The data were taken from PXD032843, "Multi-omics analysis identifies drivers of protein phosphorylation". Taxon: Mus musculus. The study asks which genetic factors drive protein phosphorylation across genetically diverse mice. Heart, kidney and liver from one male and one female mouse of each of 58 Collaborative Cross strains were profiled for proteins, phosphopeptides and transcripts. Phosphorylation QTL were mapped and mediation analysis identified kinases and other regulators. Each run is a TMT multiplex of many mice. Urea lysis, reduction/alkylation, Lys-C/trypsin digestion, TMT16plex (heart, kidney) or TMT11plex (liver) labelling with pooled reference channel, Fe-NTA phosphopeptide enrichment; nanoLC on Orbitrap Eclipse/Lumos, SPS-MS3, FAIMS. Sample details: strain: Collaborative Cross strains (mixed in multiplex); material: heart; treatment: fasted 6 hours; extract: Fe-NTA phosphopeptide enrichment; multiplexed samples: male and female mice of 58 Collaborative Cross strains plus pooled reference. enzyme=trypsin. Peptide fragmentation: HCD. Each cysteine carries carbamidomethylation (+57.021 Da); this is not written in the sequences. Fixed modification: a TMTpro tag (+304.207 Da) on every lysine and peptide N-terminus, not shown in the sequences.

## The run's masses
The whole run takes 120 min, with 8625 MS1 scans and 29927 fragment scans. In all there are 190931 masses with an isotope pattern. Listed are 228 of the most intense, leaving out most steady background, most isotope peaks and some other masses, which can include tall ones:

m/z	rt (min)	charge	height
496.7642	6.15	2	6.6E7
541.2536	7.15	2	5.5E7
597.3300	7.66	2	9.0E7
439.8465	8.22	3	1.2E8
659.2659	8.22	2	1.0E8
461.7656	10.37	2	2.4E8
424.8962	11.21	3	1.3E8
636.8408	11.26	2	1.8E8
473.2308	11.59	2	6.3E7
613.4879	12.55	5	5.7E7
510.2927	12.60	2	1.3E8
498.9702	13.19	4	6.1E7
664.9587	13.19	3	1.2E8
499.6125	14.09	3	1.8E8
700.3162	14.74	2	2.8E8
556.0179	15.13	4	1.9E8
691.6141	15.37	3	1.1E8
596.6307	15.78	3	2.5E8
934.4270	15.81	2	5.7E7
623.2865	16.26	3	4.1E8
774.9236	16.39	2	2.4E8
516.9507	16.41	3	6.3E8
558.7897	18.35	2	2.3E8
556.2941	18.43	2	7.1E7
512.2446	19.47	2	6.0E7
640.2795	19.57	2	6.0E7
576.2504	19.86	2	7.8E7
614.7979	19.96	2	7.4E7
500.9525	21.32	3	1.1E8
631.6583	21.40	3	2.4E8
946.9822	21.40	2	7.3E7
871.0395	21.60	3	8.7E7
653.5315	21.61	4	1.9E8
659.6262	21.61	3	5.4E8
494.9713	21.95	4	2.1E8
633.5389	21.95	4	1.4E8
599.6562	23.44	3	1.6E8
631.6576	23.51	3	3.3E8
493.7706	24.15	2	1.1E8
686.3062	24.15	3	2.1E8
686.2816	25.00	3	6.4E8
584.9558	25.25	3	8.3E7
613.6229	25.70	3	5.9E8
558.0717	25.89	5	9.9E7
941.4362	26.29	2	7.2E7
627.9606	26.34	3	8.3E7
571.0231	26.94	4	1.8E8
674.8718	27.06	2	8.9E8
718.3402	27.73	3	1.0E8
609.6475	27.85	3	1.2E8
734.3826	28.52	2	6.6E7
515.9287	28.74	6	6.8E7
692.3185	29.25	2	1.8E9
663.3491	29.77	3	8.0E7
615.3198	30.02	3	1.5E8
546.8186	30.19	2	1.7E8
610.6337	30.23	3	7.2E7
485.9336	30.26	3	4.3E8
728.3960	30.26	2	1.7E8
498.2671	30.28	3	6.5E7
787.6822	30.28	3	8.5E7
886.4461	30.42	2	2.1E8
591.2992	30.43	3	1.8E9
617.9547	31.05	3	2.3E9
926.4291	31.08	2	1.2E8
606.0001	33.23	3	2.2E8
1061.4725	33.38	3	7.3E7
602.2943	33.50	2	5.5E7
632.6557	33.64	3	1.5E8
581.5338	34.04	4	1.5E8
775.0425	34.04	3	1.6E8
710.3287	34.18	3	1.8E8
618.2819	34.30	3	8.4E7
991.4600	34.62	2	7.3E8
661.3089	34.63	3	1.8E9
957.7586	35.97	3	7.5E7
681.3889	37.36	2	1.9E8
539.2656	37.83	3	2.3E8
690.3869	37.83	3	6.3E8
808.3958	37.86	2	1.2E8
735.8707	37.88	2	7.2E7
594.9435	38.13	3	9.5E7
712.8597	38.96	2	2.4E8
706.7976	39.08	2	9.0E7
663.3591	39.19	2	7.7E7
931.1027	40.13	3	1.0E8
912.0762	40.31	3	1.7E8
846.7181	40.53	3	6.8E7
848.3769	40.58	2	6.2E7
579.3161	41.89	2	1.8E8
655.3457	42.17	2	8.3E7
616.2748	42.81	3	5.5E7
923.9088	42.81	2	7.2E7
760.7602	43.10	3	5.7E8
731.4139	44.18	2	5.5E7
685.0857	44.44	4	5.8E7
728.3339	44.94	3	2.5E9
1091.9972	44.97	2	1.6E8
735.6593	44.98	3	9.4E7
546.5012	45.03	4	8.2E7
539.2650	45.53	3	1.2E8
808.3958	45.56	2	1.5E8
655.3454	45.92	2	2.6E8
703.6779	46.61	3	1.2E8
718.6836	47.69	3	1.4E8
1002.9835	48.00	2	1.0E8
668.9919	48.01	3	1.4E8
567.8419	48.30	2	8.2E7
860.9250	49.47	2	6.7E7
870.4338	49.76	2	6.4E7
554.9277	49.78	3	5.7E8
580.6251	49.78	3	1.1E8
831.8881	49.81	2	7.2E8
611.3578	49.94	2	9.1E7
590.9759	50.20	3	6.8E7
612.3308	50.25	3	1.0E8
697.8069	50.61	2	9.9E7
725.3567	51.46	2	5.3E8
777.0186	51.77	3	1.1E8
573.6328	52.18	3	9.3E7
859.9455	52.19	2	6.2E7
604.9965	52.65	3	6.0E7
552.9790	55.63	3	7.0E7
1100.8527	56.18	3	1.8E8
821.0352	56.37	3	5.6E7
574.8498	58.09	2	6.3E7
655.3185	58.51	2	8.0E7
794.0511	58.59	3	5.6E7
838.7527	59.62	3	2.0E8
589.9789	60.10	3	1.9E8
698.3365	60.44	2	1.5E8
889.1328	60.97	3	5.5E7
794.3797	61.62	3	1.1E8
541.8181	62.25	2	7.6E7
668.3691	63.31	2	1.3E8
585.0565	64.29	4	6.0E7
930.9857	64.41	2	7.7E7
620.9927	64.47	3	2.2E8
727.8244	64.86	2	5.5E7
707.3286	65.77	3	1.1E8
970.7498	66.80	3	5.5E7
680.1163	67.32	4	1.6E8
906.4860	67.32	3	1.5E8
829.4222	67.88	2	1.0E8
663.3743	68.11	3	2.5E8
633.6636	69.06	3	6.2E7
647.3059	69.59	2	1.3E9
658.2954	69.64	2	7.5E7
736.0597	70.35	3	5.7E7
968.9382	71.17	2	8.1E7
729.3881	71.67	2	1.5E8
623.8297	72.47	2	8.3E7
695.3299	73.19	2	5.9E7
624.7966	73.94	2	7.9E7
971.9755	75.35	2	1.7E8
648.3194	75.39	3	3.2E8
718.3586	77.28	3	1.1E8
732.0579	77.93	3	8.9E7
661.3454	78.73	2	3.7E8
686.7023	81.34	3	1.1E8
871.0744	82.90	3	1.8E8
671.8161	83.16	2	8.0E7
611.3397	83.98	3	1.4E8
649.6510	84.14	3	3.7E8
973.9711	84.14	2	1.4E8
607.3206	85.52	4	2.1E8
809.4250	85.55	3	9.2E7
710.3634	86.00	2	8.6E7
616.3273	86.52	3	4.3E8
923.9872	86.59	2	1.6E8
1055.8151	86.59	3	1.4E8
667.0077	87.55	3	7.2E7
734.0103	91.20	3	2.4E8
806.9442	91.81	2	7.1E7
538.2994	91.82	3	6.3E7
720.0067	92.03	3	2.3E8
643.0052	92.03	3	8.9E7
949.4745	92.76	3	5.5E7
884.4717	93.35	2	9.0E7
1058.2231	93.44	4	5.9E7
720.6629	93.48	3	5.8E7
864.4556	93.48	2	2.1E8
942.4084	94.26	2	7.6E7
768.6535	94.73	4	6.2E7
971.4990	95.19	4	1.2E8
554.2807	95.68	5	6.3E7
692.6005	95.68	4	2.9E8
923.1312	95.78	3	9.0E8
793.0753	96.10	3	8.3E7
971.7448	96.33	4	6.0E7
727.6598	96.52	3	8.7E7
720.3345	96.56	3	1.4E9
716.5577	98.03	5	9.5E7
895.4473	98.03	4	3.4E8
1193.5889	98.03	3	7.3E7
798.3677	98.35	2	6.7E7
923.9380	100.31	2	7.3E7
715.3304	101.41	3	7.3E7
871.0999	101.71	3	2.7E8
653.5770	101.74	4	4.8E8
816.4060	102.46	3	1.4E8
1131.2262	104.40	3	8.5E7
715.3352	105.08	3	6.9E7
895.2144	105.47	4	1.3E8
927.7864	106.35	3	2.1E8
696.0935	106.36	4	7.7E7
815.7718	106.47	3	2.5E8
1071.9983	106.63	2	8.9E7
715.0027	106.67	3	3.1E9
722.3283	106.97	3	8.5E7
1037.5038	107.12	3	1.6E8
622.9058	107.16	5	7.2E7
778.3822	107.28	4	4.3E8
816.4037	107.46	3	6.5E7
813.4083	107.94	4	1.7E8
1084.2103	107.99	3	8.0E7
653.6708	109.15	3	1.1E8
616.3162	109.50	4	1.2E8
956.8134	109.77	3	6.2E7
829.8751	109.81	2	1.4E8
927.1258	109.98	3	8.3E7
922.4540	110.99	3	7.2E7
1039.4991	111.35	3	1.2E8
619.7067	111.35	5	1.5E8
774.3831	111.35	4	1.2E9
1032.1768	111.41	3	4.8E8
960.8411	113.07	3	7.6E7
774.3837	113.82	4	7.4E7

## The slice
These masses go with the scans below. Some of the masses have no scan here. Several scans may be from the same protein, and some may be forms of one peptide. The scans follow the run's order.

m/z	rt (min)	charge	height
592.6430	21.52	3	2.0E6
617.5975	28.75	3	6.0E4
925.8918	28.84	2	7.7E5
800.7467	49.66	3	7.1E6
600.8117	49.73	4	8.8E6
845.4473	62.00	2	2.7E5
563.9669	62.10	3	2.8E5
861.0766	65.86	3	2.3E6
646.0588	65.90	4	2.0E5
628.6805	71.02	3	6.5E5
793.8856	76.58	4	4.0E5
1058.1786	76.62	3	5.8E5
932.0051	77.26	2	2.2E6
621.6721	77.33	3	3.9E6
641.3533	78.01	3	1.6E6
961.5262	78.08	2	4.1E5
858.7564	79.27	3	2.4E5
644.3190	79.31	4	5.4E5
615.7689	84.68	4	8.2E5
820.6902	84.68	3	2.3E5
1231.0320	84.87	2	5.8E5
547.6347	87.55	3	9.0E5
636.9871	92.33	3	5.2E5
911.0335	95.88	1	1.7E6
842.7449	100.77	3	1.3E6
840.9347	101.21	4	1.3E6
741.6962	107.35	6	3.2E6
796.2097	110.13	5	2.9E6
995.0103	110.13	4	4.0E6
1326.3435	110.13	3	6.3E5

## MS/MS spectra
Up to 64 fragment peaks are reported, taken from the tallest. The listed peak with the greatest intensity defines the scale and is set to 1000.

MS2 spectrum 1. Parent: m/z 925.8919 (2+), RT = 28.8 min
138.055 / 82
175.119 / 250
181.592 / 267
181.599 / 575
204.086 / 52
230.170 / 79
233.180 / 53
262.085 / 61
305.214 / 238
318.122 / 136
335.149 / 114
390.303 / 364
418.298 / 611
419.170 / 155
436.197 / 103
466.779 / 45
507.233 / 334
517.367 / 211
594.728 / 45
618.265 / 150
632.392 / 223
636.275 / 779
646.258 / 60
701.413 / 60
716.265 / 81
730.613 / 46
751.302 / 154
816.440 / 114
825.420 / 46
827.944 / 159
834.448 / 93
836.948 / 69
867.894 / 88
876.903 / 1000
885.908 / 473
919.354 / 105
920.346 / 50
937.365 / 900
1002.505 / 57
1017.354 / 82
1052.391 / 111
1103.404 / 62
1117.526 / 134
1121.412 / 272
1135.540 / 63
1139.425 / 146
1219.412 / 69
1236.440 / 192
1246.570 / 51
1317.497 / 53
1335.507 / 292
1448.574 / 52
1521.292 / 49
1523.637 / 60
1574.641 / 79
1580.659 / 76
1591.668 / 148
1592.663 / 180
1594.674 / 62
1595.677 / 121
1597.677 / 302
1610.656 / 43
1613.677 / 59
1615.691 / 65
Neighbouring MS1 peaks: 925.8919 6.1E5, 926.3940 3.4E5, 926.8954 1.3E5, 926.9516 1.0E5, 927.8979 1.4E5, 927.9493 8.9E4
Putative IDs:
#1 IVDS[Phospho]DGEDEATCR 0.99
Peak assignments: 175.119 -> y(1) | 262.085 -> internal-TC | 305.214 -> tag ion | 318.122 -> y(2)-NH3 | 335.149 -> y(2) | 390.303 -> a(1) | 418.298 -> b(1) | 419.170 -> y(3)-NH3 | 436.197 -> y(3) | 507.233 -> y(4) | 517.367 -> b(2) | 618.265 -> y(5)-H2O | 632.392 -> b(3) | 636.275 -> y(5) | 701.413 -> b(4)-H3PO4 | 751.302 -> y(6) | 816.440 -> b(5)-H3PO4 | 876.903 -> precursor-H3PO4++ | 919.354 -> y(8)-H2O | 920.346 -> y(8)-NH3 | 937.365 -> y(8) | 1002.505 -> b(7)-H3PO4 | 1052.391 -> y(9) | 1117.526 -> b(8)-H3PO4 | 1121.412 -> y(10)-H3PO4 | 1236.440 -> y(11)-H3PO4 | 1246.570 -> b(9)-H3PO4 | 1335.507 -> y(12)-H3PO4

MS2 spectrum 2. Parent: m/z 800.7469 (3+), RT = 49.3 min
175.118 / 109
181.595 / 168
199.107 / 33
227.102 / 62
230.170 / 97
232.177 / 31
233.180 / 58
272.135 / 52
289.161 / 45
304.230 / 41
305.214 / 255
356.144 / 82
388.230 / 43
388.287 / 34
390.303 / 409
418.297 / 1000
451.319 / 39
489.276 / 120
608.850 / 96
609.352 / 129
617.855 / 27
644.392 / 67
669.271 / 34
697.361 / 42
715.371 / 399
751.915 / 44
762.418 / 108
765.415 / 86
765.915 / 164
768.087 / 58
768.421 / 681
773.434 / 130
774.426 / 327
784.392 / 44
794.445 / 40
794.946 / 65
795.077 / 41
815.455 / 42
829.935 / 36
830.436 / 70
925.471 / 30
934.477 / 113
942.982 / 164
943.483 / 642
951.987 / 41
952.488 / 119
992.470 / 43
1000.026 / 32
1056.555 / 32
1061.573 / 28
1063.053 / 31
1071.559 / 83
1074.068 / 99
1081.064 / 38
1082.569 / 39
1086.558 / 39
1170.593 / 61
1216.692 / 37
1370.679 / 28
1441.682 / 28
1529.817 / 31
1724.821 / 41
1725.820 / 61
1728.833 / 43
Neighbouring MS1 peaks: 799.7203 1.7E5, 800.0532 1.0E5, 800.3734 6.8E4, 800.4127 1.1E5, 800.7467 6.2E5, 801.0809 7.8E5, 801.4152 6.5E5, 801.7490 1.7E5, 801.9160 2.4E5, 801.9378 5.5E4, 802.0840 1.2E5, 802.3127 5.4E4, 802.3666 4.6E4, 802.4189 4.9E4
Putative IDs:
#1 IPEEPTDKS[Phospho]PETVNR 0.99
Peak assignments: 175.118 -> y(1) | 199.107 -> internal-PT | 227.102 -> internal-PE | 272.135 -> y(2)-NH3 | 289.161 -> y(2) | 305.214 -> tag ion | 356.144 -> internal-PEE | 388.230 -> y(3) | 390.303 -> a(1) | 418.297 -> b(1) | 489.276 -> y(4) | 608.850 -> y(8)-H3PO4++ | 609.352 -> y(8)-H3PO4++ iso1 | 644.392 -> b(3) | 669.271 -> internal-PEEPTD | 697.361 -> y(6)-H2O | 715.371 -> y(6) | 765.415 -> y(11)-H3PO4++ | 768.087 -> precursor-H3PO4+++ | 773.434 -> b(4) | 784.392 -> y(7)-H3PO4 | 794.445 -> b(9)-H3PO4++ | 794.946 -> b(9)-H3PO4++ iso1 | 795.077 -> precursor-NH3+++ | 829.935 -> y(12)-H3PO4++ | 830.436 -> y(12)-H3PO4++ iso1 | 942.982 -> y(14)-H3PO4++ | 1086.558 -> b(7) | 1216.692 -> y(8)-H3PO4 | 1529.817 -> y(11)-H3PO4

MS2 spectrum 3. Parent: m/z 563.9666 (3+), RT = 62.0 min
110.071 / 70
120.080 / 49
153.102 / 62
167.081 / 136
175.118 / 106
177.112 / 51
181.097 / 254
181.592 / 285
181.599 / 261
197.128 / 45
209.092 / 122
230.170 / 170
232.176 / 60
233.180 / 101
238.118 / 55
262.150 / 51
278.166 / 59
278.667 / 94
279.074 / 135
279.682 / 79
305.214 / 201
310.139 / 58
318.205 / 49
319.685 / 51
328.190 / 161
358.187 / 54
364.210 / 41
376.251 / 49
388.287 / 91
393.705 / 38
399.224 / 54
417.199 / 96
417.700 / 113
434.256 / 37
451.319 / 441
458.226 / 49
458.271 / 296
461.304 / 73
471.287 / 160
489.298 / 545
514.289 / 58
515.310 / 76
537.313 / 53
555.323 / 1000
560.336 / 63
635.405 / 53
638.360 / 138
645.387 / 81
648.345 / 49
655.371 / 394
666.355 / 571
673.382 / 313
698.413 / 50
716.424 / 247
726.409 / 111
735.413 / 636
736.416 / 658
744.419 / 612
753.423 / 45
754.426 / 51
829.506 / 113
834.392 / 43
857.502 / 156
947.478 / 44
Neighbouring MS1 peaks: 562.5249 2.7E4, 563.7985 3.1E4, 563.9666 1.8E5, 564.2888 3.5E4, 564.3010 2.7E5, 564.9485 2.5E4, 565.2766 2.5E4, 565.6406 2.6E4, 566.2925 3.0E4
Putative IDs:
#1 PSPSALPT[Phospho]PPVSR 0.99
Peak assignments: 175.118 -> y(1) | 197.128 -> internal-PV | 262.150 -> y(2) | 278.166 -> y(5)++ | 279.074 -> internal-PT[Phospho] | 305.214 -> tag ion | 319.685 -> y(6)-H3PO4++ | 417.199 -> y(7)++ | 458.271 -> y(4) | 461.304 -> a(2) | 471.287 -> b(2)-H2O | 489.298 -> b(2) | 537.313 -> y(5)-H2O | 555.323 -> y(5) | 638.360 -> y(6)-H3PO4 | 645.387 -> a(4) | 655.371 -> b(4)-H2O | 673.382 -> b(4) | 716.424 -> a(5) | 726.409 -> b(5)-H2O | 735.413 -> y(7)-H3PO4 | 744.419 -> b(5) | 829.506 -> a(6) | 857.502 -> b(6)

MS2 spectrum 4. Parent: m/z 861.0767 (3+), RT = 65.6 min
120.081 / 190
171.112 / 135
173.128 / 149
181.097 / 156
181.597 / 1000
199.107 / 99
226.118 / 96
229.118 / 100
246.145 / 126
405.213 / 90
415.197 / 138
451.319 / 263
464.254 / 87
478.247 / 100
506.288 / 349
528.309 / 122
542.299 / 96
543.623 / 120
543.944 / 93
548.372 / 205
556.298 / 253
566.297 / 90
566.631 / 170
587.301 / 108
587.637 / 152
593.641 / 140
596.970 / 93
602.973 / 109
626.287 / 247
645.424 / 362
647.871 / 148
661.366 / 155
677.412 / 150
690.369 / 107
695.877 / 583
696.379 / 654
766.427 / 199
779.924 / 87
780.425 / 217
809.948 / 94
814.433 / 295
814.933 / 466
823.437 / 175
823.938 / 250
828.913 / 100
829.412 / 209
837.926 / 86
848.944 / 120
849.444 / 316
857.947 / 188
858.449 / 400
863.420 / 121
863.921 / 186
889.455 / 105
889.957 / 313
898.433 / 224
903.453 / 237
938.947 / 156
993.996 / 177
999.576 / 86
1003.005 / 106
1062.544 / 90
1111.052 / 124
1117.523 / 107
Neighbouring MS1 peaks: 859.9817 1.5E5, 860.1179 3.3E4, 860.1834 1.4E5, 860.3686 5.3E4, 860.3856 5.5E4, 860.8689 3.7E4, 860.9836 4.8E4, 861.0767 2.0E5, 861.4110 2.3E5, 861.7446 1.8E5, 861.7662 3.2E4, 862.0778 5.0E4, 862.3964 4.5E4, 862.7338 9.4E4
Putative IDs:
#1 SNPSHQRPLS[Phospho]PASCPTFSLN 0.99
Peak assignments: 120.081 -> imm F | 229.118 -> y(2)-NH3 | 246.145 -> y(2) | 405.213 -> b(5)-H2O++ | 478.247 -> b(6)++ | 506.288 -> b(2) | 556.298 -> b(7)++ | 661.366 -> b(9)++ | 690.369 -> b(4) | 695.877 -> b(10)-H3PO4++ | 696.379 -> b(10)-H3PO4++ iso1 | 779.924 -> b(12)-H3PO4++ | 823.437 -> b(13)-H3PO4++ | 823.938 -> b(13)-H3PO4++ iso1 | 828.913 -> b(12)++ | 863.420 -> b(13)-H2O++ | 863.921 -> b(13)-H2O++ iso1 | 903.453 -> b(14)-H3PO4++

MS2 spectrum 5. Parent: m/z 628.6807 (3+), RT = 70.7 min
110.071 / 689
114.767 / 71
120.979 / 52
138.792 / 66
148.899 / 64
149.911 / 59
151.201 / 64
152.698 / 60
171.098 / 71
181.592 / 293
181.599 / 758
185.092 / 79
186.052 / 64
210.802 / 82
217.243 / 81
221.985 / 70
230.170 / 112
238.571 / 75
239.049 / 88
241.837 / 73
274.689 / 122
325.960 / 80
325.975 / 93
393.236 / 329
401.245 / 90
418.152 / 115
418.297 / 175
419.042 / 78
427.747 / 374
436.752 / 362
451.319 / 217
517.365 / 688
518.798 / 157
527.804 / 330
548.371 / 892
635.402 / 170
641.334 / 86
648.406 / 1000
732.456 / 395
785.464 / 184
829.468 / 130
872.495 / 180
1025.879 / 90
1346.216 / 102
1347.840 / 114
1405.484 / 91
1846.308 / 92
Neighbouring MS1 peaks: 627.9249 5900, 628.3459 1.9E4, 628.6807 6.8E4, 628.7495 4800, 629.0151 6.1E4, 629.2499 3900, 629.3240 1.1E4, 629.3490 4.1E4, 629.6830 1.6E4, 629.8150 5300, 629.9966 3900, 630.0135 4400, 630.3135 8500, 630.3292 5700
Putative IDs:
#1 IVMHSLS[Phospho]PSPK 0.99
Peak assignments: 110.071 -> imm H | 185.092 -> internal-PS | 274.689 -> y(2)++ | 393.236 -> b(4)++ | 401.245 -> y(5)-H3PO4++ | 418.297 -> b(1) | 427.747 -> b(5)-H2O++ | 436.752 -> b(5)++ | 451.319 -> y(1) | 517.365 -> b(2) | 527.804 -> b(7)-H3PO4++ | 548.371 -> y(2) | 635.402 -> y(3) | 648.406 -> b(3) | 732.456 -> y(4) | 785.464 -> b(4) | 872.495 -> b(5)

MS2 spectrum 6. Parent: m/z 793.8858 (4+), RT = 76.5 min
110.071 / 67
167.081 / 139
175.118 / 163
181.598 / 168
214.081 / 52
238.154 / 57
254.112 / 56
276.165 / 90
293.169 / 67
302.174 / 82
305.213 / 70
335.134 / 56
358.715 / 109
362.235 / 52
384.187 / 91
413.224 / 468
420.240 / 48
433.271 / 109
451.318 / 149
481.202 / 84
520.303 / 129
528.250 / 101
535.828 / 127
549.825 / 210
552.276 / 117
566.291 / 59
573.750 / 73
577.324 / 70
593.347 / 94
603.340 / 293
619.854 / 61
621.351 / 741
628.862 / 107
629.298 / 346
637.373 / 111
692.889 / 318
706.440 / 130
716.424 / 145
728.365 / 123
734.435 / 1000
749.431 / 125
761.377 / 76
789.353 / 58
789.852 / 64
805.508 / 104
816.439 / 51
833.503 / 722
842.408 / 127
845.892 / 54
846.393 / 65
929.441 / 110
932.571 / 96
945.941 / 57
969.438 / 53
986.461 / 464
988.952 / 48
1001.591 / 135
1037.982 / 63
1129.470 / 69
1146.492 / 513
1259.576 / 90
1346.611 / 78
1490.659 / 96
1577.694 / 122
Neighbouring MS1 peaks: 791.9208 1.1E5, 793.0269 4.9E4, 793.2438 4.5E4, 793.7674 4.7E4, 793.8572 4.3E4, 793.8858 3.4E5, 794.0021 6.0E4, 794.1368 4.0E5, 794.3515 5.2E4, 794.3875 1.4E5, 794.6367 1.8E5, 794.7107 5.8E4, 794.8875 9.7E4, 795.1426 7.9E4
Putative IDs:
#1 GASTLVVS[Phospho]PSAQLSGSSLCGSNVTDHTR 0.99
Peak assignments: 110.071 -> imm H | 175.118 -> y(1) | 276.165 -> y(2) | 305.213 -> tag ion | 362.235 -> b(1) | 384.187 -> internal-PSAQ | 413.224 -> y(3) | 433.271 -> b(2) | 520.303 -> b(3) | 528.250 -> y(4) | 573.750 -> y(10)++ | 603.340 -> b(4)-H2O | 621.351 -> b(4) | 629.298 -> y(5) | 706.440 -> a(5) | 716.424 -> b(5)-H2O | 728.365 -> y(6) | 734.435 -> b(5) | 789.353 -> y(15)++ | 789.852 -> y(15)++ iso1 | 805.508 -> a(6) | 833.503 -> b(6) | 842.408 -> y(7) | 845.892 -> y(16)++ | 846.393 -> y(16)++ iso1 | 929.441 -> y(8) | 932.571 -> b(7) | 969.438 -> y(9)-NH3 | 986.461 -> y(9) | 988.952 -> y(19)++ | 1001.591 -> b(8)-H3PO4 | 1129.470 -> y(10)-NH3 | 1146.492 -> y(10) | 1259.576 -> y(11) | 1346.611 -> y(12) | 1490.659 -> y(14) | 1577.694 -> y(15)

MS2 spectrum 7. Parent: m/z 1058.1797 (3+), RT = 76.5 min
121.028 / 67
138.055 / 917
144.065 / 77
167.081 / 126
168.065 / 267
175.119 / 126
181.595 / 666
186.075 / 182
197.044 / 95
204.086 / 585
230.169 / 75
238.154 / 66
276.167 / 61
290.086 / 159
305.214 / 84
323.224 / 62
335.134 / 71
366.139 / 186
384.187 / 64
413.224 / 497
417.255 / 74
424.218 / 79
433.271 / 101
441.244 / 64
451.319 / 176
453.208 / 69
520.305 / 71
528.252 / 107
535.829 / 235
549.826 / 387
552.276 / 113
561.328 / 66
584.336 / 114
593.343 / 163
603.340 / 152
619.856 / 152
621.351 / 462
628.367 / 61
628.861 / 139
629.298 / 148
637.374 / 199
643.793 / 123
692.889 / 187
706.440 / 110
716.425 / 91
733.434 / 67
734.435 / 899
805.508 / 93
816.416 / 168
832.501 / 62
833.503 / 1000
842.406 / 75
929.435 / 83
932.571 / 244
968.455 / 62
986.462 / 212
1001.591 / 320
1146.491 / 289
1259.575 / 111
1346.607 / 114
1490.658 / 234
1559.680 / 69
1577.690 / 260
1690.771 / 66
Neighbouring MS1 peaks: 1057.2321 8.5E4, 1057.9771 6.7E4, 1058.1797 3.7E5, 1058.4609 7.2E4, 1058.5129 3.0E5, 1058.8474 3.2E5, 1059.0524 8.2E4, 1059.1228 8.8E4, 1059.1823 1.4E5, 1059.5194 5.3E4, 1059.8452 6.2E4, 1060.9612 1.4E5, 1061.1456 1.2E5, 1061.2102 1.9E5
Same neutral mass as scan 6, at another charge and at about the same time. The peaks in common include that scan's y(7), y(8), y(9), y(10), y(11), y(12), y(14) and y(15).
Putative IDs:
#1 GASTLVVS[Phospho]PSAQLSGSSLCGSNVTDHTR 0.90
#2 GASTLVVSPS[Phospho]AQLSGSSLCGSNVTDHTR 0.05
Peak assignments for the leading candidate: 175.119 -> y(1) | 276.167 -> y(2) | 305.214 -> tag ion | 366.139 -> internal-VVS[Phospho] | 384.187 -> internal-PSAQ | 413.224 -> y(3) | 433.271 -> b(2) | 453.208 -> internal-VTDH | 520.305 -> b(3) | 528.252 -> y(4) | 603.340 -> b(4)-H2O | 621.351 -> b(4) | 629.298 -> y(5) | 706.440 -> a(5) | 716.425 -> b(5)-H2O | 734.435 -> b(5) | 805.508 -> a(6) | 833.503 -> b(6) | 842.406 -> y(7) | 929.435 -> y(8) | 932.571 -> b(7) | 968.455 -> y(9)-H2O | 986.462 -> y(9) | 1001.591 -> b(8)-H3PO4 | 1146.491 -> y(10) | 1259.575 -> y(11) | 1346.607 -> y(12) | 1490.658 -> y(14) | 1559.680 -> y(15)-H2O | 1577.690 -> y(15) | 1690.771 -> y(16)

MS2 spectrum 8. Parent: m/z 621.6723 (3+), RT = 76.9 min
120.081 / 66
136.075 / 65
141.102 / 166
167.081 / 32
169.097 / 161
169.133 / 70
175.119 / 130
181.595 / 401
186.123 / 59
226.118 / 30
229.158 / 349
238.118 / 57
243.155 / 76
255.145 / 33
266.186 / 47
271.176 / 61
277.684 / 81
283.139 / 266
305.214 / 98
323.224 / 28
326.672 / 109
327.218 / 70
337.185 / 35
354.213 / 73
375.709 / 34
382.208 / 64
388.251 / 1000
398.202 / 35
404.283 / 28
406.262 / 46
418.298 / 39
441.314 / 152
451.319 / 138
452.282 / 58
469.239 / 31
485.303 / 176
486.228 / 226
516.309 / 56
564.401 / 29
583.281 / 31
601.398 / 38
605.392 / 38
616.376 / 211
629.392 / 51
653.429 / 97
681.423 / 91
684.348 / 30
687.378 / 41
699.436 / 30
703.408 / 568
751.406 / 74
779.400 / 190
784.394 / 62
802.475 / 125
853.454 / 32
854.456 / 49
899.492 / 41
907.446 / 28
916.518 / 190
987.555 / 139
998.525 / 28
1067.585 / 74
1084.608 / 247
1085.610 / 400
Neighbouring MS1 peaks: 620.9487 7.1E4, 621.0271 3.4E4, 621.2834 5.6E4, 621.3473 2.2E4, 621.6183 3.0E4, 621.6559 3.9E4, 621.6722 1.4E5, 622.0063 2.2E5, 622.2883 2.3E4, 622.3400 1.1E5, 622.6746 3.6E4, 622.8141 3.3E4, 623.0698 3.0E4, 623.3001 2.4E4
Putative IDs:
#1 T[Phospho]PPVPANVSGATVLR 0.99
Peak assignments: 175.119 -> y(1) | 271.176 -> y(2)-NH3 | 283.139 -> internal-PAN | 305.214 -> tag ion | 382.208 -> internal-VPAN | 469.239 -> internal-PANVS | 485.303 -> b(2)-H3PO4 | 486.228 -> b(1) | 583.281 -> b(2) | 616.376 -> y(6) | 681.423 -> b(4)-H3PO4 | 703.408 -> y(7) | 751.406 -> a(4) | 779.400 -> b(4) | 802.475 -> y(8) | 899.492 -> y(9)-NH3 | 916.518 -> y(9) | 987.555 -> y(10) | 1067.585 -> y(11)-NH3 | 1084.608 -> y(11)

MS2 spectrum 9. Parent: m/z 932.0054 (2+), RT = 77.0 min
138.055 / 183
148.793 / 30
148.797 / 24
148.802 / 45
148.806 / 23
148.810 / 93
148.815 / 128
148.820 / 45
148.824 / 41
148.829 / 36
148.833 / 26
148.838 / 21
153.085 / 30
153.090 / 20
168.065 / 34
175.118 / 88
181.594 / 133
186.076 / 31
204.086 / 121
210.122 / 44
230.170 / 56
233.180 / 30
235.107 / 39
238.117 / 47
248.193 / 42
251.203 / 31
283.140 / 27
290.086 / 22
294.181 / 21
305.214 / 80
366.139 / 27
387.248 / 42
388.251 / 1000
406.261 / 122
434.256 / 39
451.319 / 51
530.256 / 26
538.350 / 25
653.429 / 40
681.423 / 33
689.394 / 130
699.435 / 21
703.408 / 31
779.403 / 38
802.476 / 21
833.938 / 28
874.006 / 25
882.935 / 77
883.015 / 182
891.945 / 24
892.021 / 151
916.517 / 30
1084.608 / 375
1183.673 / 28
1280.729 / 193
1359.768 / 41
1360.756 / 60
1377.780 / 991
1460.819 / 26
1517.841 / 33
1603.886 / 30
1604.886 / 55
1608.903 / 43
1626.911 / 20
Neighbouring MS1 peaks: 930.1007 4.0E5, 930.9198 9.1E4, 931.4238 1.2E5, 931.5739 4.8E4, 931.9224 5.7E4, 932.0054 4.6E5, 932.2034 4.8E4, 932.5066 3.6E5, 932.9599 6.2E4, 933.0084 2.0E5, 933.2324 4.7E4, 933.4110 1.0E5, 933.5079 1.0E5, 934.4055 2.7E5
The same neutral mass as scan 8, in a different charge state and at about the same time. The peaks in common include that scan's b(4), y(1), y(7), y(8), y(9) and y(11).
Putative IDs:
#1 T[Phospho]PPVPANVSGATVLR 0.99
Peak assignments: 175.118 -> y(1) | 283.140 -> internal-PAN | 294.181 -> internal-PPV | 305.214 -> tag ion | 681.423 -> b(4)-H3PO4 | 689.394 -> y(14)++ | 703.408 -> y(7) | 779.403 -> b(4) | 802.476 -> y(8) | 883.015 -> precursor-H3PO4++ | 916.517 -> y(9) | 1084.608 -> y(11) | 1183.673 -> y(12) | 1280.729 -> y(13) | 1359.768 -> y(14)-H2O | 1360.756 -> y(14)-NH3 | 1377.780 -> y(14)

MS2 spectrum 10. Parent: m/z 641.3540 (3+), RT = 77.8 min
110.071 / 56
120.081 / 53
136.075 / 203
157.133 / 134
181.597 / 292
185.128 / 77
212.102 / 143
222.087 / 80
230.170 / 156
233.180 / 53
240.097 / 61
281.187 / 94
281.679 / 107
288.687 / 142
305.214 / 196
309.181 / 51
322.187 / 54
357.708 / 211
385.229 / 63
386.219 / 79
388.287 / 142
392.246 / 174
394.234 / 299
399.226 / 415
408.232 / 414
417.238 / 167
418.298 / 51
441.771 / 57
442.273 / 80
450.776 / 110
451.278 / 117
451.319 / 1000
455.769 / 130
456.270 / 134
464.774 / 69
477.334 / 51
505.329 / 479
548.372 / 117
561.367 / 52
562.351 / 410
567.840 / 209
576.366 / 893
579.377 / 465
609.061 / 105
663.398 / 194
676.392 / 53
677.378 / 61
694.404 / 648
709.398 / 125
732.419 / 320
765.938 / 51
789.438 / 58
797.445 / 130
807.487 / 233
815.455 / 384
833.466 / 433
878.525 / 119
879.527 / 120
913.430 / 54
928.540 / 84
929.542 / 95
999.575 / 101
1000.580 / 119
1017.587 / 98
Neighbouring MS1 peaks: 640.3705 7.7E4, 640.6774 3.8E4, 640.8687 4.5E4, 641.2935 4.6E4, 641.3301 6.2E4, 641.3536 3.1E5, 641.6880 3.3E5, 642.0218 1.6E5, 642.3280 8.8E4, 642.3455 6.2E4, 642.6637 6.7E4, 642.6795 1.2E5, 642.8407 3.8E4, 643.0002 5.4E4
Putative IDs:
#1 SLASS[Phospho]TLALDQK 0.90
#2 SLASST[Phospho]LALDQK 0.05
Peak assignments for the leading candidate: 157.133 -> internal-LA-CO | 185.128 -> internal-LA | 281.679 -> y(2)-NH3++ | 305.214 -> tag ion | 392.246 -> b(1) | 451.319 -> y(1) | 477.334 -> a(2) | 505.329 -> b(2) | 548.372 -> a(3) | 561.367 -> y(2)-H2O | 562.351 -> y(2)-NH3 | 576.366 -> b(3) | 579.377 -> y(2) | 663.398 -> b(4) | 676.392 -> y(3)-H2O | 677.378 -> y(3)-NH3 | 694.404 -> y(3) | 732.419 -> b(5)-H3PO4 | 807.487 -> y(4) | 833.466 -> b(6)-H3PO4 | 878.525 -> y(5) | 879.527 -> y(5) iso1 | 913.430 -> b(6)-H2O | 1017.587 -> b(8)-H3PO4

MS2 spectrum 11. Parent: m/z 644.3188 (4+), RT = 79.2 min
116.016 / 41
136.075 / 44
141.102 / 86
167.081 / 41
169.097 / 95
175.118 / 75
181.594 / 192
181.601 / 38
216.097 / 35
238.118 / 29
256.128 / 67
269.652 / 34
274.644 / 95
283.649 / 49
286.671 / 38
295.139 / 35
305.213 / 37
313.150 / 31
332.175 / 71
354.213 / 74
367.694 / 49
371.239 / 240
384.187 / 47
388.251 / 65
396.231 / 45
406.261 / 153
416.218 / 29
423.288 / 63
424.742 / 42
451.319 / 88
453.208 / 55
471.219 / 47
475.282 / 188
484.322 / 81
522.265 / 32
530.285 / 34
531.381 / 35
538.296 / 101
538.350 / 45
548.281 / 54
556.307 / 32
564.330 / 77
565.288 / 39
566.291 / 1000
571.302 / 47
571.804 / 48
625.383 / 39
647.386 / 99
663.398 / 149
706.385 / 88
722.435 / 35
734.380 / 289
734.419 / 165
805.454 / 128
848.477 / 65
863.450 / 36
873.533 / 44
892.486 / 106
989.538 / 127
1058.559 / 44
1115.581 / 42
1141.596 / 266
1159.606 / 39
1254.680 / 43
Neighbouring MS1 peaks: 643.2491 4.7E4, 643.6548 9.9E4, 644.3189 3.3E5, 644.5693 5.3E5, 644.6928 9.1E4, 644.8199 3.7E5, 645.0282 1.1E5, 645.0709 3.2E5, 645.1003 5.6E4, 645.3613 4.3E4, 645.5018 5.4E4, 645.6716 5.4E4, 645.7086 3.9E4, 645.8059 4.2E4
Putative IDs:
#1 TCPAPASGASLTS[Phospho]PSASYIPVR 0.90
Peak assignments: 136.075 -> imm Y | 141.102 -> internal-PA-CO | 169.097 -> internal-PA | 175.118 -> y(1) | 216.097 -> internal-ASG | 238.118 -> internal-PAS-H2O | 256.128 -> internal-PAS | 305.213 -> tag ion | 313.150 -> internal-PASG | 354.213 -> y(3)-NH3 | 371.239 -> y(3) | 384.187 -> internal-PASGA | 406.261 -> b(1) | 471.219 -> internal-PASGAS | 484.322 -> y(4) | 538.296 -> a(2) | 548.281 -> b(2)-H2O | 566.291 -> b(2) | 647.386 -> y(5) | 706.385 -> a(4) | 734.380 -> b(4) | 734.419 -> y(6) | 805.454 -> y(7) | 892.486 -> y(8) | 989.538 -> y(9) | 1058.559 -> y(10)-H3PO4 | 1159.606 -> y(11)-H3PO4

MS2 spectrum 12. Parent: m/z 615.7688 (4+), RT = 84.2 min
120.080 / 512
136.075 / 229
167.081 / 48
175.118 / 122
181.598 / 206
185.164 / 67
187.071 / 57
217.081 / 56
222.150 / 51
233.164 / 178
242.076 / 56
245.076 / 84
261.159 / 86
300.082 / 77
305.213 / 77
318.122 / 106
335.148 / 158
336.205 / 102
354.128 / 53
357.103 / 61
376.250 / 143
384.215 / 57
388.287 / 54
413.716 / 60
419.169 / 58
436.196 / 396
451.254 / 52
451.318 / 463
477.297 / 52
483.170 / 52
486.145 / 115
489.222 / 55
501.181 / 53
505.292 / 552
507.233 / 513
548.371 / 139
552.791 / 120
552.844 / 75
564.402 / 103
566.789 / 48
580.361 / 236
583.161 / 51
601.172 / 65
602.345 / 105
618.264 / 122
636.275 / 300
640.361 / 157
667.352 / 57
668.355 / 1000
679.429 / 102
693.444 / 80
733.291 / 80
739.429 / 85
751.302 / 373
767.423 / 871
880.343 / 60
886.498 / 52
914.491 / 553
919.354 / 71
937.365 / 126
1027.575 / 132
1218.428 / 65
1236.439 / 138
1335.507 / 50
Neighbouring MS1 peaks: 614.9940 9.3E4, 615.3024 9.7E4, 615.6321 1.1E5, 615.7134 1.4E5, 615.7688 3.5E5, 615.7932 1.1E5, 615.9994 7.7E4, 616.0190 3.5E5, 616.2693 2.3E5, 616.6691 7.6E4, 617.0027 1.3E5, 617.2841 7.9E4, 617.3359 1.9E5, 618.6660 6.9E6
Compared with scan 1, this peptide measures about 609.28 Da heavier. Recurring here: scan 1's y(1), y(2), y(3), y(4), y(5), y(6) and y(8). Moved by the same mass: that scan's b(1) to 1027.575 (b(6) here).
Putative IDs:
#1 AEYVFIVDS[Phospho]DGEDEATCR 0.99
Peak assignments: 120.080 -> imm F | 136.075 -> imm Y | 175.118 -> y(1) | 187.071 -> internal-GE | 217.081 -> internal-ED-CO | 233.164 -> internal-FI-CO | 245.076 -> internal-ED | 261.159 -> internal-FI | 305.213 -> tag ion | 318.122 -> y(2)-NH3 | 335.148 -> y(2) | 376.250 -> b(1) | 419.169 -> y(3)-NH3 | 436.196 -> y(3) | 477.297 -> a(2) | 489.222 -> y(4)-H2O | 505.292 -> b(2) | 507.233 -> y(4) | 618.264 -> y(5)-H2O | 636.275 -> y(5) | 640.361 -> a(3) | 668.355 -> b(3) | 733.291 -> y(6)-H2O | 739.429 -> a(4) | 751.302 -> y(6) | 767.423 -> b(4) | 880.343 -> y(7) | 886.498 -> a(5) | 914.491 -> b(5) | 919.354 -> y(8)-H2O | 937.365 -> y(8) | 1027.575 -> b(6) | 1236.439 -> y(11)-H3PO4 | 1335.507 -> y(12)-H3PO4

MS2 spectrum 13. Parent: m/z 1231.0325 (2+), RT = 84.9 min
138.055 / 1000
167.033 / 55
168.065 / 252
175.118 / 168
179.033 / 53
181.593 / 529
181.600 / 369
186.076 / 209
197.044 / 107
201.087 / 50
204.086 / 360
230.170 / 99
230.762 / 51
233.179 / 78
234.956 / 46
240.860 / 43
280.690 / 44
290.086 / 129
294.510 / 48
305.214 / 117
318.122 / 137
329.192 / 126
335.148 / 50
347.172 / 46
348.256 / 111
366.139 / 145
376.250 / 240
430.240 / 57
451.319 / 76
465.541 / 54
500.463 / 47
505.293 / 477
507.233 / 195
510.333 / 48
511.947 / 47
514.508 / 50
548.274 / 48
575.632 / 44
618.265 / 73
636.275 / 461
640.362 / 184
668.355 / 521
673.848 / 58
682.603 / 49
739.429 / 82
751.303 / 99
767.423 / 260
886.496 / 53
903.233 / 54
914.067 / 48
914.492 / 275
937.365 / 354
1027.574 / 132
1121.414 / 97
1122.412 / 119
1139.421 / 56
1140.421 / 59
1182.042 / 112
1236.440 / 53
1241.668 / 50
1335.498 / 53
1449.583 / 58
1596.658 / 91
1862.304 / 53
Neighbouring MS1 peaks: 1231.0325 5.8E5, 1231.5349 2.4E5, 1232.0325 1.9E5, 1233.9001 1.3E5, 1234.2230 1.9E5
Putative IDs:
#1 AEYVFIVDS[Phospho]DGEDEATCR isolated at M+1 0.99
Peak assignments: 175.118 -> y(1) | 201.087 -> internal-EA | 305.214 -> tag ion | 318.122 -> y(2)-NH3 | 335.148 -> y(2) | 348.256 -> a(1) | 376.250 -> b(1) | 505.293 -> b(2) | 507.233 -> y(4) | 618.265 -> y(5)-H2O | 636.275 -> y(5) | 640.362 -> a(3) | 668.355 -> b(3) | 739.429 -> a(4) | 751.303 -> y(6) | 767.423 -> b(4) | 886.496 -> a(5) | 914.492 -> b(5) | 937.365 -> y(8) | 1027.574 -> b(6) | 1121.414 -> y(10)-H3PO4 | 1122.412 -> y(10)-H3PO4 iso1 | 1236.440 -> y(11)-H3PO4 | 1241.668 -> b(8) | 1335.498 -> y(12)-H3PO4

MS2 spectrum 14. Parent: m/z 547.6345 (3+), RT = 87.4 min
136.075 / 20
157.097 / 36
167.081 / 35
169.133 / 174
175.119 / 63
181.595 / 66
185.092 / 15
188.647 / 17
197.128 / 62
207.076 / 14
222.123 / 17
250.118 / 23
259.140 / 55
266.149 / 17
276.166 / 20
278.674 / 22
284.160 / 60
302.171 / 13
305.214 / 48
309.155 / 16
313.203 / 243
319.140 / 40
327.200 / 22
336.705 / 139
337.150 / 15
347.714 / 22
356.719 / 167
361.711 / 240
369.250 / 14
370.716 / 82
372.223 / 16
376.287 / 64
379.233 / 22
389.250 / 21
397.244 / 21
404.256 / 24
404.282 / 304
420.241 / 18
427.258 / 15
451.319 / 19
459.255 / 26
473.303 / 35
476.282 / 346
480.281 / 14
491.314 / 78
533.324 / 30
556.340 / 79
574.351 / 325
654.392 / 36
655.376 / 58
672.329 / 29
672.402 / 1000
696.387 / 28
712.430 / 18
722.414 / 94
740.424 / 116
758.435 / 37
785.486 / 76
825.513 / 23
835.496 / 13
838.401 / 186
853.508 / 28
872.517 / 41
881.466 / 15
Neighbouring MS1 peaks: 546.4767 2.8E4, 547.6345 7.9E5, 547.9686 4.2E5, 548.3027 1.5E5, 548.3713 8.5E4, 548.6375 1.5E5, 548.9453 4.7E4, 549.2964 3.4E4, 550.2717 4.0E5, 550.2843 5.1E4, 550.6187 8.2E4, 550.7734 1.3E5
Putative IDs:
#1 VST[Phospho]PSLPVSLTR 0.95
Peak assignments: 157.097 -> internal-PS-CO | 167.081 -> internal-PS-H2O | 169.133 -> internal-PV-CO | 175.119 -> y(1) | 185.092 -> internal-PS | 197.128 -> internal-PV | 259.140 -> y(2)-NH3 | 266.149 -> internal-PVS-H2O | 276.166 -> y(2) | 284.160 -> internal-PVS | 302.171 -> internal-SLT | 305.214 -> tag ion | 336.705 -> y(6)++ | 372.223 -> y(3)-NH3 | 376.287 -> a(1) | 389.250 -> y(3) | 397.244 -> internal-SLPV | 404.282 -> b(1) | 459.255 -> y(4)-NH3 | 473.303 -> b(2)-H2O | 476.282 -> y(4) | 491.314 -> b(2) | 574.351 -> b(3)-H3PO4 | 654.392 -> y(6)-H2O | 655.376 -> y(6)-NH3 | 672.329 -> b(3) | 672.402 -> y(6) | 758.435 -> b(5)-H3PO4 | 785.486 -> y(7) | 838.401 -> b(5)-H2O | 872.517 -> y(8)

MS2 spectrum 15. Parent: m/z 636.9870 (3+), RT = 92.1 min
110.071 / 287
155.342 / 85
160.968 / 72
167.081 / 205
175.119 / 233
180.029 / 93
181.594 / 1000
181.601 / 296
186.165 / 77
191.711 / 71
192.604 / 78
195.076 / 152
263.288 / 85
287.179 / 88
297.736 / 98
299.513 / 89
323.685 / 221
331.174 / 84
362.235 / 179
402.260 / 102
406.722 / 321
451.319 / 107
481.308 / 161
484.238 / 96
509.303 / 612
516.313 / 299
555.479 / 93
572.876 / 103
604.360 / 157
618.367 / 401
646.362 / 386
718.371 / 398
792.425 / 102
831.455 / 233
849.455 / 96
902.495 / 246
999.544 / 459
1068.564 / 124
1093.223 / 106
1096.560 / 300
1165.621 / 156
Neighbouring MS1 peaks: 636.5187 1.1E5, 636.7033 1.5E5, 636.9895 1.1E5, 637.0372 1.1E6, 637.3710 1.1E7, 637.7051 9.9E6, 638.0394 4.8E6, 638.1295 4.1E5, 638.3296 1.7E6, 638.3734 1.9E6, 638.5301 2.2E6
Putative IDs:
#1 GFHPS[Phospho]PALSDLIDR 0.99
Peak assignments: 110.071 -> imm H | 175.119 -> y(1) | 323.685 -> b(3)++ | 362.235 -> b(1) | 406.722 -> b(5)-H3PO4++ | 481.308 -> a(2) | 484.238 -> internal-PALSD | 509.303 -> b(2) | 516.313 -> y(4) | 618.367 -> a(3) | 646.362 -> b(3) | 718.371 -> y(6) | 831.455 -> y(7) | 902.495 -> y(8) | 999.544 -> y(9) | 1068.564 -> y(10)-H3PO4 | 1165.621 -> y(11)-H3PO4

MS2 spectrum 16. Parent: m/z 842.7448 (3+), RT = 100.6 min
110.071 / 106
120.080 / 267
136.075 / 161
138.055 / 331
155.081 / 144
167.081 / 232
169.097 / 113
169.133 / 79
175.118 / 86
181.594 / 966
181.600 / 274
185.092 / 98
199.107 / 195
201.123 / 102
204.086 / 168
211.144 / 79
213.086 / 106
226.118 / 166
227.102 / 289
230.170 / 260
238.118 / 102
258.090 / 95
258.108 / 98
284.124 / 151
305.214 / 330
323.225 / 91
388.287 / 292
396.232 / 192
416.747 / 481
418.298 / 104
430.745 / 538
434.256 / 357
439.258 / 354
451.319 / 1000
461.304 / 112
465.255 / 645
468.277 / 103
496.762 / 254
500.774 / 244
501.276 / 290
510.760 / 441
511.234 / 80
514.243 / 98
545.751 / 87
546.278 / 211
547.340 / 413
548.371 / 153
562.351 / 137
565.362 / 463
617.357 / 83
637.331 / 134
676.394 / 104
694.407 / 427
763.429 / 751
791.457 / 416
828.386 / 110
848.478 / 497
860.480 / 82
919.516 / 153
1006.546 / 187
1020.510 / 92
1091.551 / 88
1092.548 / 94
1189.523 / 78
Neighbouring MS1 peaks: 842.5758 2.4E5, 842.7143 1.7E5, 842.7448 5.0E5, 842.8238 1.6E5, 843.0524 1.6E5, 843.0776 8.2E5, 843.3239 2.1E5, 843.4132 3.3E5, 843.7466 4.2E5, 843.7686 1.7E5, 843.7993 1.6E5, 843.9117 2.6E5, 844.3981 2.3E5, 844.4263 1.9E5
Putative IDs:
#1 ELFS[Phospho]PCALSMSAGPENK 0.99
Peak assignments: 120.080 -> imm F | 226.118 -> internal-AGP | 284.124 -> internal-GPE | 305.214 -> tag ion | 396.232 -> y(4)++ | 434.256 -> b(1) | 451.319 -> y(1) | 547.340 -> b(2) | 565.362 -> y(2) | 676.394 -> b(3)-H2O | 694.407 -> b(3) | 763.429 -> b(4)-H3PO4 | 791.457 -> y(4) | 848.478 -> y(5) | 860.480 -> b(5)-H3PO4 | 919.516 -> y(6) | 1006.546 -> y(7) | 1020.510 -> b(6)-H3PO4 | 1091.551 -> b(7)-H3PO4 | 1092.548 -> b(7)-H3PO4 iso1 | 1189.523 -> b(7)

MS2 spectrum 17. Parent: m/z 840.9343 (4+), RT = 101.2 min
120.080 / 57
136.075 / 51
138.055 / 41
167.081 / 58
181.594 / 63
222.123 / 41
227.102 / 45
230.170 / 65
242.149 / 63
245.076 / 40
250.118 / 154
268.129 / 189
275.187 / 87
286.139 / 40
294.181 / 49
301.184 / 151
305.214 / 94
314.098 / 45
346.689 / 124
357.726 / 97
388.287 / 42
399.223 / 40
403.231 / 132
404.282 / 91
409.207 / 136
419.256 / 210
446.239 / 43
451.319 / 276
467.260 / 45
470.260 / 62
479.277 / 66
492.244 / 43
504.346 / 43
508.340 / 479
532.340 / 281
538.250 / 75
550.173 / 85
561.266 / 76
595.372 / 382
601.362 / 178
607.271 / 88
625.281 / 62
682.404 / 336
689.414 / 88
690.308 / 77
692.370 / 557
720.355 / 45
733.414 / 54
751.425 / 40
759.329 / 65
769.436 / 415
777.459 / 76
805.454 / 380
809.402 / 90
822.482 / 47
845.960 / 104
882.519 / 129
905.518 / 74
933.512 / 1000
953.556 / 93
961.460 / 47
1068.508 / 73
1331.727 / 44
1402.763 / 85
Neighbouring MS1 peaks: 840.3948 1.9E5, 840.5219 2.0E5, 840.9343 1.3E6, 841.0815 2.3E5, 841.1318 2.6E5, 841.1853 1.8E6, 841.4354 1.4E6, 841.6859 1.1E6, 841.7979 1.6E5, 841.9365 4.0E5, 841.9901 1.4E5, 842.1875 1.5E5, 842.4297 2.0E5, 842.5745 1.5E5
Putative IDs:
#1 NICIQPSTLAST[Phospho]PPVDESLALSSSGK 0.60
#2 NICIQPSTLAS[Phospho]TPPVDESLALSSSGK 0.25
#3 NICIQPSTLASTPPVDES[Phospho]LALSSSGK 0.05
Peak assignments for the leading candidate: 242.149 -> internal-IQ | 245.076 -> internal-DE | 268.129 -> internal-PST-H2O | 286.139 -> internal-PST | 294.181 -> internal-PPV | 305.214 -> tag ion | 399.223 -> internal-PSTL | 409.207 -> internal-PPVD | 419.256 -> b(1) | 451.319 -> y(1) | 470.260 -> internal-PSTLA | 504.346 -> a(2) | 508.340 -> y(2) | 532.340 -> b(2) | 538.250 -> internal-PPVDE | 595.372 -> y(3) | 625.281 -> internal-PPVDES | 682.404 -> y(4) | 692.370 -> b(3) | 751.425 -> y(5)-H2O | 769.436 -> y(5) | 777.459 -> a(4) | 805.454 -> b(4) | 845.960 -> y(14)++ | 882.519 -> y(6) | 905.518 -> a(5) | 933.512 -> b(5) | 953.556 -> y(7) | 1331.727 -> b(9) | 1402.763 -> b(10)

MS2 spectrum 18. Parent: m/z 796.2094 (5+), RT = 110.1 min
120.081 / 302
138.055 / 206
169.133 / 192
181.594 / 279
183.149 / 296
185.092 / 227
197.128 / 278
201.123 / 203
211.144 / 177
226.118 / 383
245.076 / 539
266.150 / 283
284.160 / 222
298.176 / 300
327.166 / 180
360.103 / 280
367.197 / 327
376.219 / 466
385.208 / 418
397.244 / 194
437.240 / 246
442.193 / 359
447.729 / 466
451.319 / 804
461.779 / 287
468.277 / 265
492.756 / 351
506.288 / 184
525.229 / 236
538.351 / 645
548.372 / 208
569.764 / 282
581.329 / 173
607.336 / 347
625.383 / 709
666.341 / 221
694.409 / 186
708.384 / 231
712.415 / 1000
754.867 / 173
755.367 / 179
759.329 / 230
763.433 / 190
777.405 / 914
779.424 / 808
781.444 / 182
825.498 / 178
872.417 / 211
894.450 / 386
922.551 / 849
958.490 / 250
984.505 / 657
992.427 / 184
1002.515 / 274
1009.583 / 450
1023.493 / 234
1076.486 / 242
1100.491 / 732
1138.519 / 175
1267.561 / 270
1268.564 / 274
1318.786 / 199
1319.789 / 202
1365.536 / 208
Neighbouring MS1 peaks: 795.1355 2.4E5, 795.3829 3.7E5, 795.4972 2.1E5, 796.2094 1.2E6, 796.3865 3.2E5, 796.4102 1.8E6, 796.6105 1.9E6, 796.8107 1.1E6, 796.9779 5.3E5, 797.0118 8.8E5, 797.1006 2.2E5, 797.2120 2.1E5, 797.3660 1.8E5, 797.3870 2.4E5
Putative IDs:
#1 SNTTS[Phospho]PQPQTDTFSLADVPSVTPVLSPLSSSK 0.90
Peak assignments: 120.081 -> imm F | 266.150 -> internal-VPS-H2O | 284.160 -> internal-VPS | 298.176 -> internal-VTP | 327.166 -> internal-PQT | 385.208 -> internal-PSVT | 397.244 -> internal-VTPV | 442.193 -> internal-PQTD | 451.319 -> y(1) | 461.779 -> y(6)++ | 506.288 -> b(2) | 538.351 -> y(2) | 581.329 -> internal-PSVTPV | 607.336 -> b(3) | 625.383 -> y(3) | 694.409 -> y(4)-H2O | 708.384 -> b(4) | 712.415 -> y(4) | 777.405 -> b(5)-H3PO4 | 825.498 -> y(5) | 922.551 -> y(6) | 1002.515 -> b(7)-H3PO4 | 1009.583 -> y(7) | 1100.491 -> b(7) | 1318.786 -> y(10) | 1319.789 -> y(10) iso1

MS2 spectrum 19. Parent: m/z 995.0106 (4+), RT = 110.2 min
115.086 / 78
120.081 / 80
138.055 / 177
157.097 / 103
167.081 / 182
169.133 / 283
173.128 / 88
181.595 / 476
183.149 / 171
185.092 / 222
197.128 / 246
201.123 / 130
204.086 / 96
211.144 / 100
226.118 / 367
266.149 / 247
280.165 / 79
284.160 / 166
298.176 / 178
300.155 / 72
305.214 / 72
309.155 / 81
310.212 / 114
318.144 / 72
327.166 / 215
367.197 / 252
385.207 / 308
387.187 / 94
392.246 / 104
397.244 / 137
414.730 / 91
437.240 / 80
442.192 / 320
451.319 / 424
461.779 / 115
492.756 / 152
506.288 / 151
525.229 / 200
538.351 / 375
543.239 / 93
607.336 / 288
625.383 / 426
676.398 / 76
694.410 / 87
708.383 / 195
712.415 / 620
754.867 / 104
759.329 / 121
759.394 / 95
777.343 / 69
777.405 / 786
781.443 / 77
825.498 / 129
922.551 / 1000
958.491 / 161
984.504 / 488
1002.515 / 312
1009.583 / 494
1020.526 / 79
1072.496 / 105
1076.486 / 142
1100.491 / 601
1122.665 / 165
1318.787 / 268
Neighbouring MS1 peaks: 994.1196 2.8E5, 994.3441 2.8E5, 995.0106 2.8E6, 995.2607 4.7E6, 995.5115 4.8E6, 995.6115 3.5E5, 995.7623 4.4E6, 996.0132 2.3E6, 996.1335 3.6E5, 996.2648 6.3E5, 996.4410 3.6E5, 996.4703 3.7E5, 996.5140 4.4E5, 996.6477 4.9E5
The same neutral mass as scan 18, in a different charge state and at about the same time. Shared peaks include that scan's y(2), y(3), y(4), y(5), y(6), y(6)++, y(7) and y(10).
Putative IDs:
#1 SNTTS[Phospho]PQPQTDTFSLADVPSVTPVLSPLSSSK 0.90
Peak assignments: 120.081 -> imm F | 157.097 -> internal-PS-CO | 167.081 -> internal-PS-H2O | 169.133 -> internal-VP-CO | 173.128 -> internal-SL-CO | 183.149 -> internal-PL-CO | 185.092 -> internal-PS | 197.128 -> internal-VP | 201.123 -> internal-SL | 211.144 -> internal-PL | 226.118 -> internal-PQ | 266.149 -> internal-VPS-H2O | 280.165 -> internal-VTP-H2O | 284.160 -> internal-VPS | 298.176 -> internal-VTP | 300.155 -> internal-LAD | 305.214 -> tag ion | 309.155 -> internal-PQT-H2O | 310.212 -> internal-PVL | 327.166 -> internal-PQT | 385.207 -> internal-PSVT | 387.187 -> internal-SLAD | 392.246 -> b(1) | 397.244 -> internal-VTPV | 442.192 -> internal-PQTD | 451.319 -> y(1) | 461.779 -> y(6)++ | 506.288 -> b(2) | 538.351 -> y(2) | 543.239 -> internal-PQTDT | 607.336 -> b(3) | 625.383 -> y(3) | 694.410 -> y(4)-H2O | 708.383 -> b(4) | 712.415 -> y(4) | 777.405 -> b(5)-H3PO4 | 825.498 -> y(5) | 922.551 -> y(6) | 1002.515 -> b(7)-H3PO4 | 1009.583 -> y(7) | 1072.496 -> a(7) | 1100.491 -> b(7) | 1122.665 -> y(8) | 1318.787 -> y(10)

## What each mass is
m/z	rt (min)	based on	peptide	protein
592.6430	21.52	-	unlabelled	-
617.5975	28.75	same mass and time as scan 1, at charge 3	IVDS[Phospho]DGEDEATCR	Mlip
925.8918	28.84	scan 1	IVDS[Phospho]DGEDEATCR	Mlip
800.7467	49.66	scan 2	IPEEPTDKS[Phospho]PETVNR	Mlip
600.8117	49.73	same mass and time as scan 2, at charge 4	IPEEPTDKS[Phospho]PETVNR	Mlip
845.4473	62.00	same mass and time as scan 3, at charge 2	PSPSALPT[Phospho]PPVSR	Mlip
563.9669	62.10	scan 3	PSPSALPT[Phospho]PPVSR	Mlip
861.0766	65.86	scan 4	SNPSHQRPLS[Phospho]PASCPTFSLN	Mlip
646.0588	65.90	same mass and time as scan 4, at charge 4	SNPSHQRPLS[Phospho]PASCPTFSLN	Mlip
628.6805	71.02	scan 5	IVMHSLS[Phospho]PSPK	Mlip
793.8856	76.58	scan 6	GASTLVVS[Phospho]PSAQLSGSSLCGSNVTDHTR	Mlip
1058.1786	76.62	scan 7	GASTLVVS[Phospho]PSAQLSGSSLCGSNVTDHTR (site uncertain)	Mlip
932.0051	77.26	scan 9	T[Phospho]PPVPANVSGATVLR	Mlip
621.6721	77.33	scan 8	T[Phospho]PPVPANVSGATVLR	Mlip
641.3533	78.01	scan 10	SLASS[Phospho]TLALDQK (site uncertain)	Mlip
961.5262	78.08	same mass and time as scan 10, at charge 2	SLASS[Phospho]TLALDQK (site uncertain)	Mlip
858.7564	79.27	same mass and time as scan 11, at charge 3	TCPAPASGASLTS[Phospho]PSASYIPVR	Mlip
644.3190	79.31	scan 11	TCPAPASGASLTS[Phospho]PSASYIPVR	Mlip
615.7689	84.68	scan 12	AEYVFIVDS[Phospho]DGEDEATCR	Mlip
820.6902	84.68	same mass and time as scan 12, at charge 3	AEYVFIVDS[Phospho]DGEDEATCR	Mlip
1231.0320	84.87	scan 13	AEYVFIVDS[Phospho]DGEDEATCR isolated at M+1	Mlip
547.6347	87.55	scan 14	VST[Phospho]PSLPVSLTR	Mlip
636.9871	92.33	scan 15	GFHPS[Phospho]PALSDLIDR	Mlip
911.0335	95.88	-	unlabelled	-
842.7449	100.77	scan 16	ELFS[Phospho]PCALSMSAGPENK	Mlip
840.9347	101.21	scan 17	NICIQPSTLAST[Phospho]PPVDESLALSSSGK (site uncertain)	Mlip
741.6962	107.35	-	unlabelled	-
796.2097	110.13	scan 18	SNTTS[Phospho]PQPQTDTFSLADVPSVTPVLSPLSSSK	Mlip
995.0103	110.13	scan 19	SNTTS[Phospho]PQPQTDTFSLADVPSVTPVLSPLSSSK	Mlip
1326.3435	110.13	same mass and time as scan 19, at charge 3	SNTTS[Phospho]PQPQTDTFSLADVPSVTPVLSPLSSSK	Mlip

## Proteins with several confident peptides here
- Scans 1, 2, 3, 4, 5, 6, 7, 8, 9, 10, 11, 12, 13, 14, 15, 16, 17, 18 and 19: 15 peptides of Muscular LMNA-interacting protein (Mlip, Q5FW52). These scans cover residues 53-67, 121-138, 225-239, 274-301, 325-357, 402-433, 511-542, 557-596, 610-622, 680-691 and 694-710 of its 967 residues.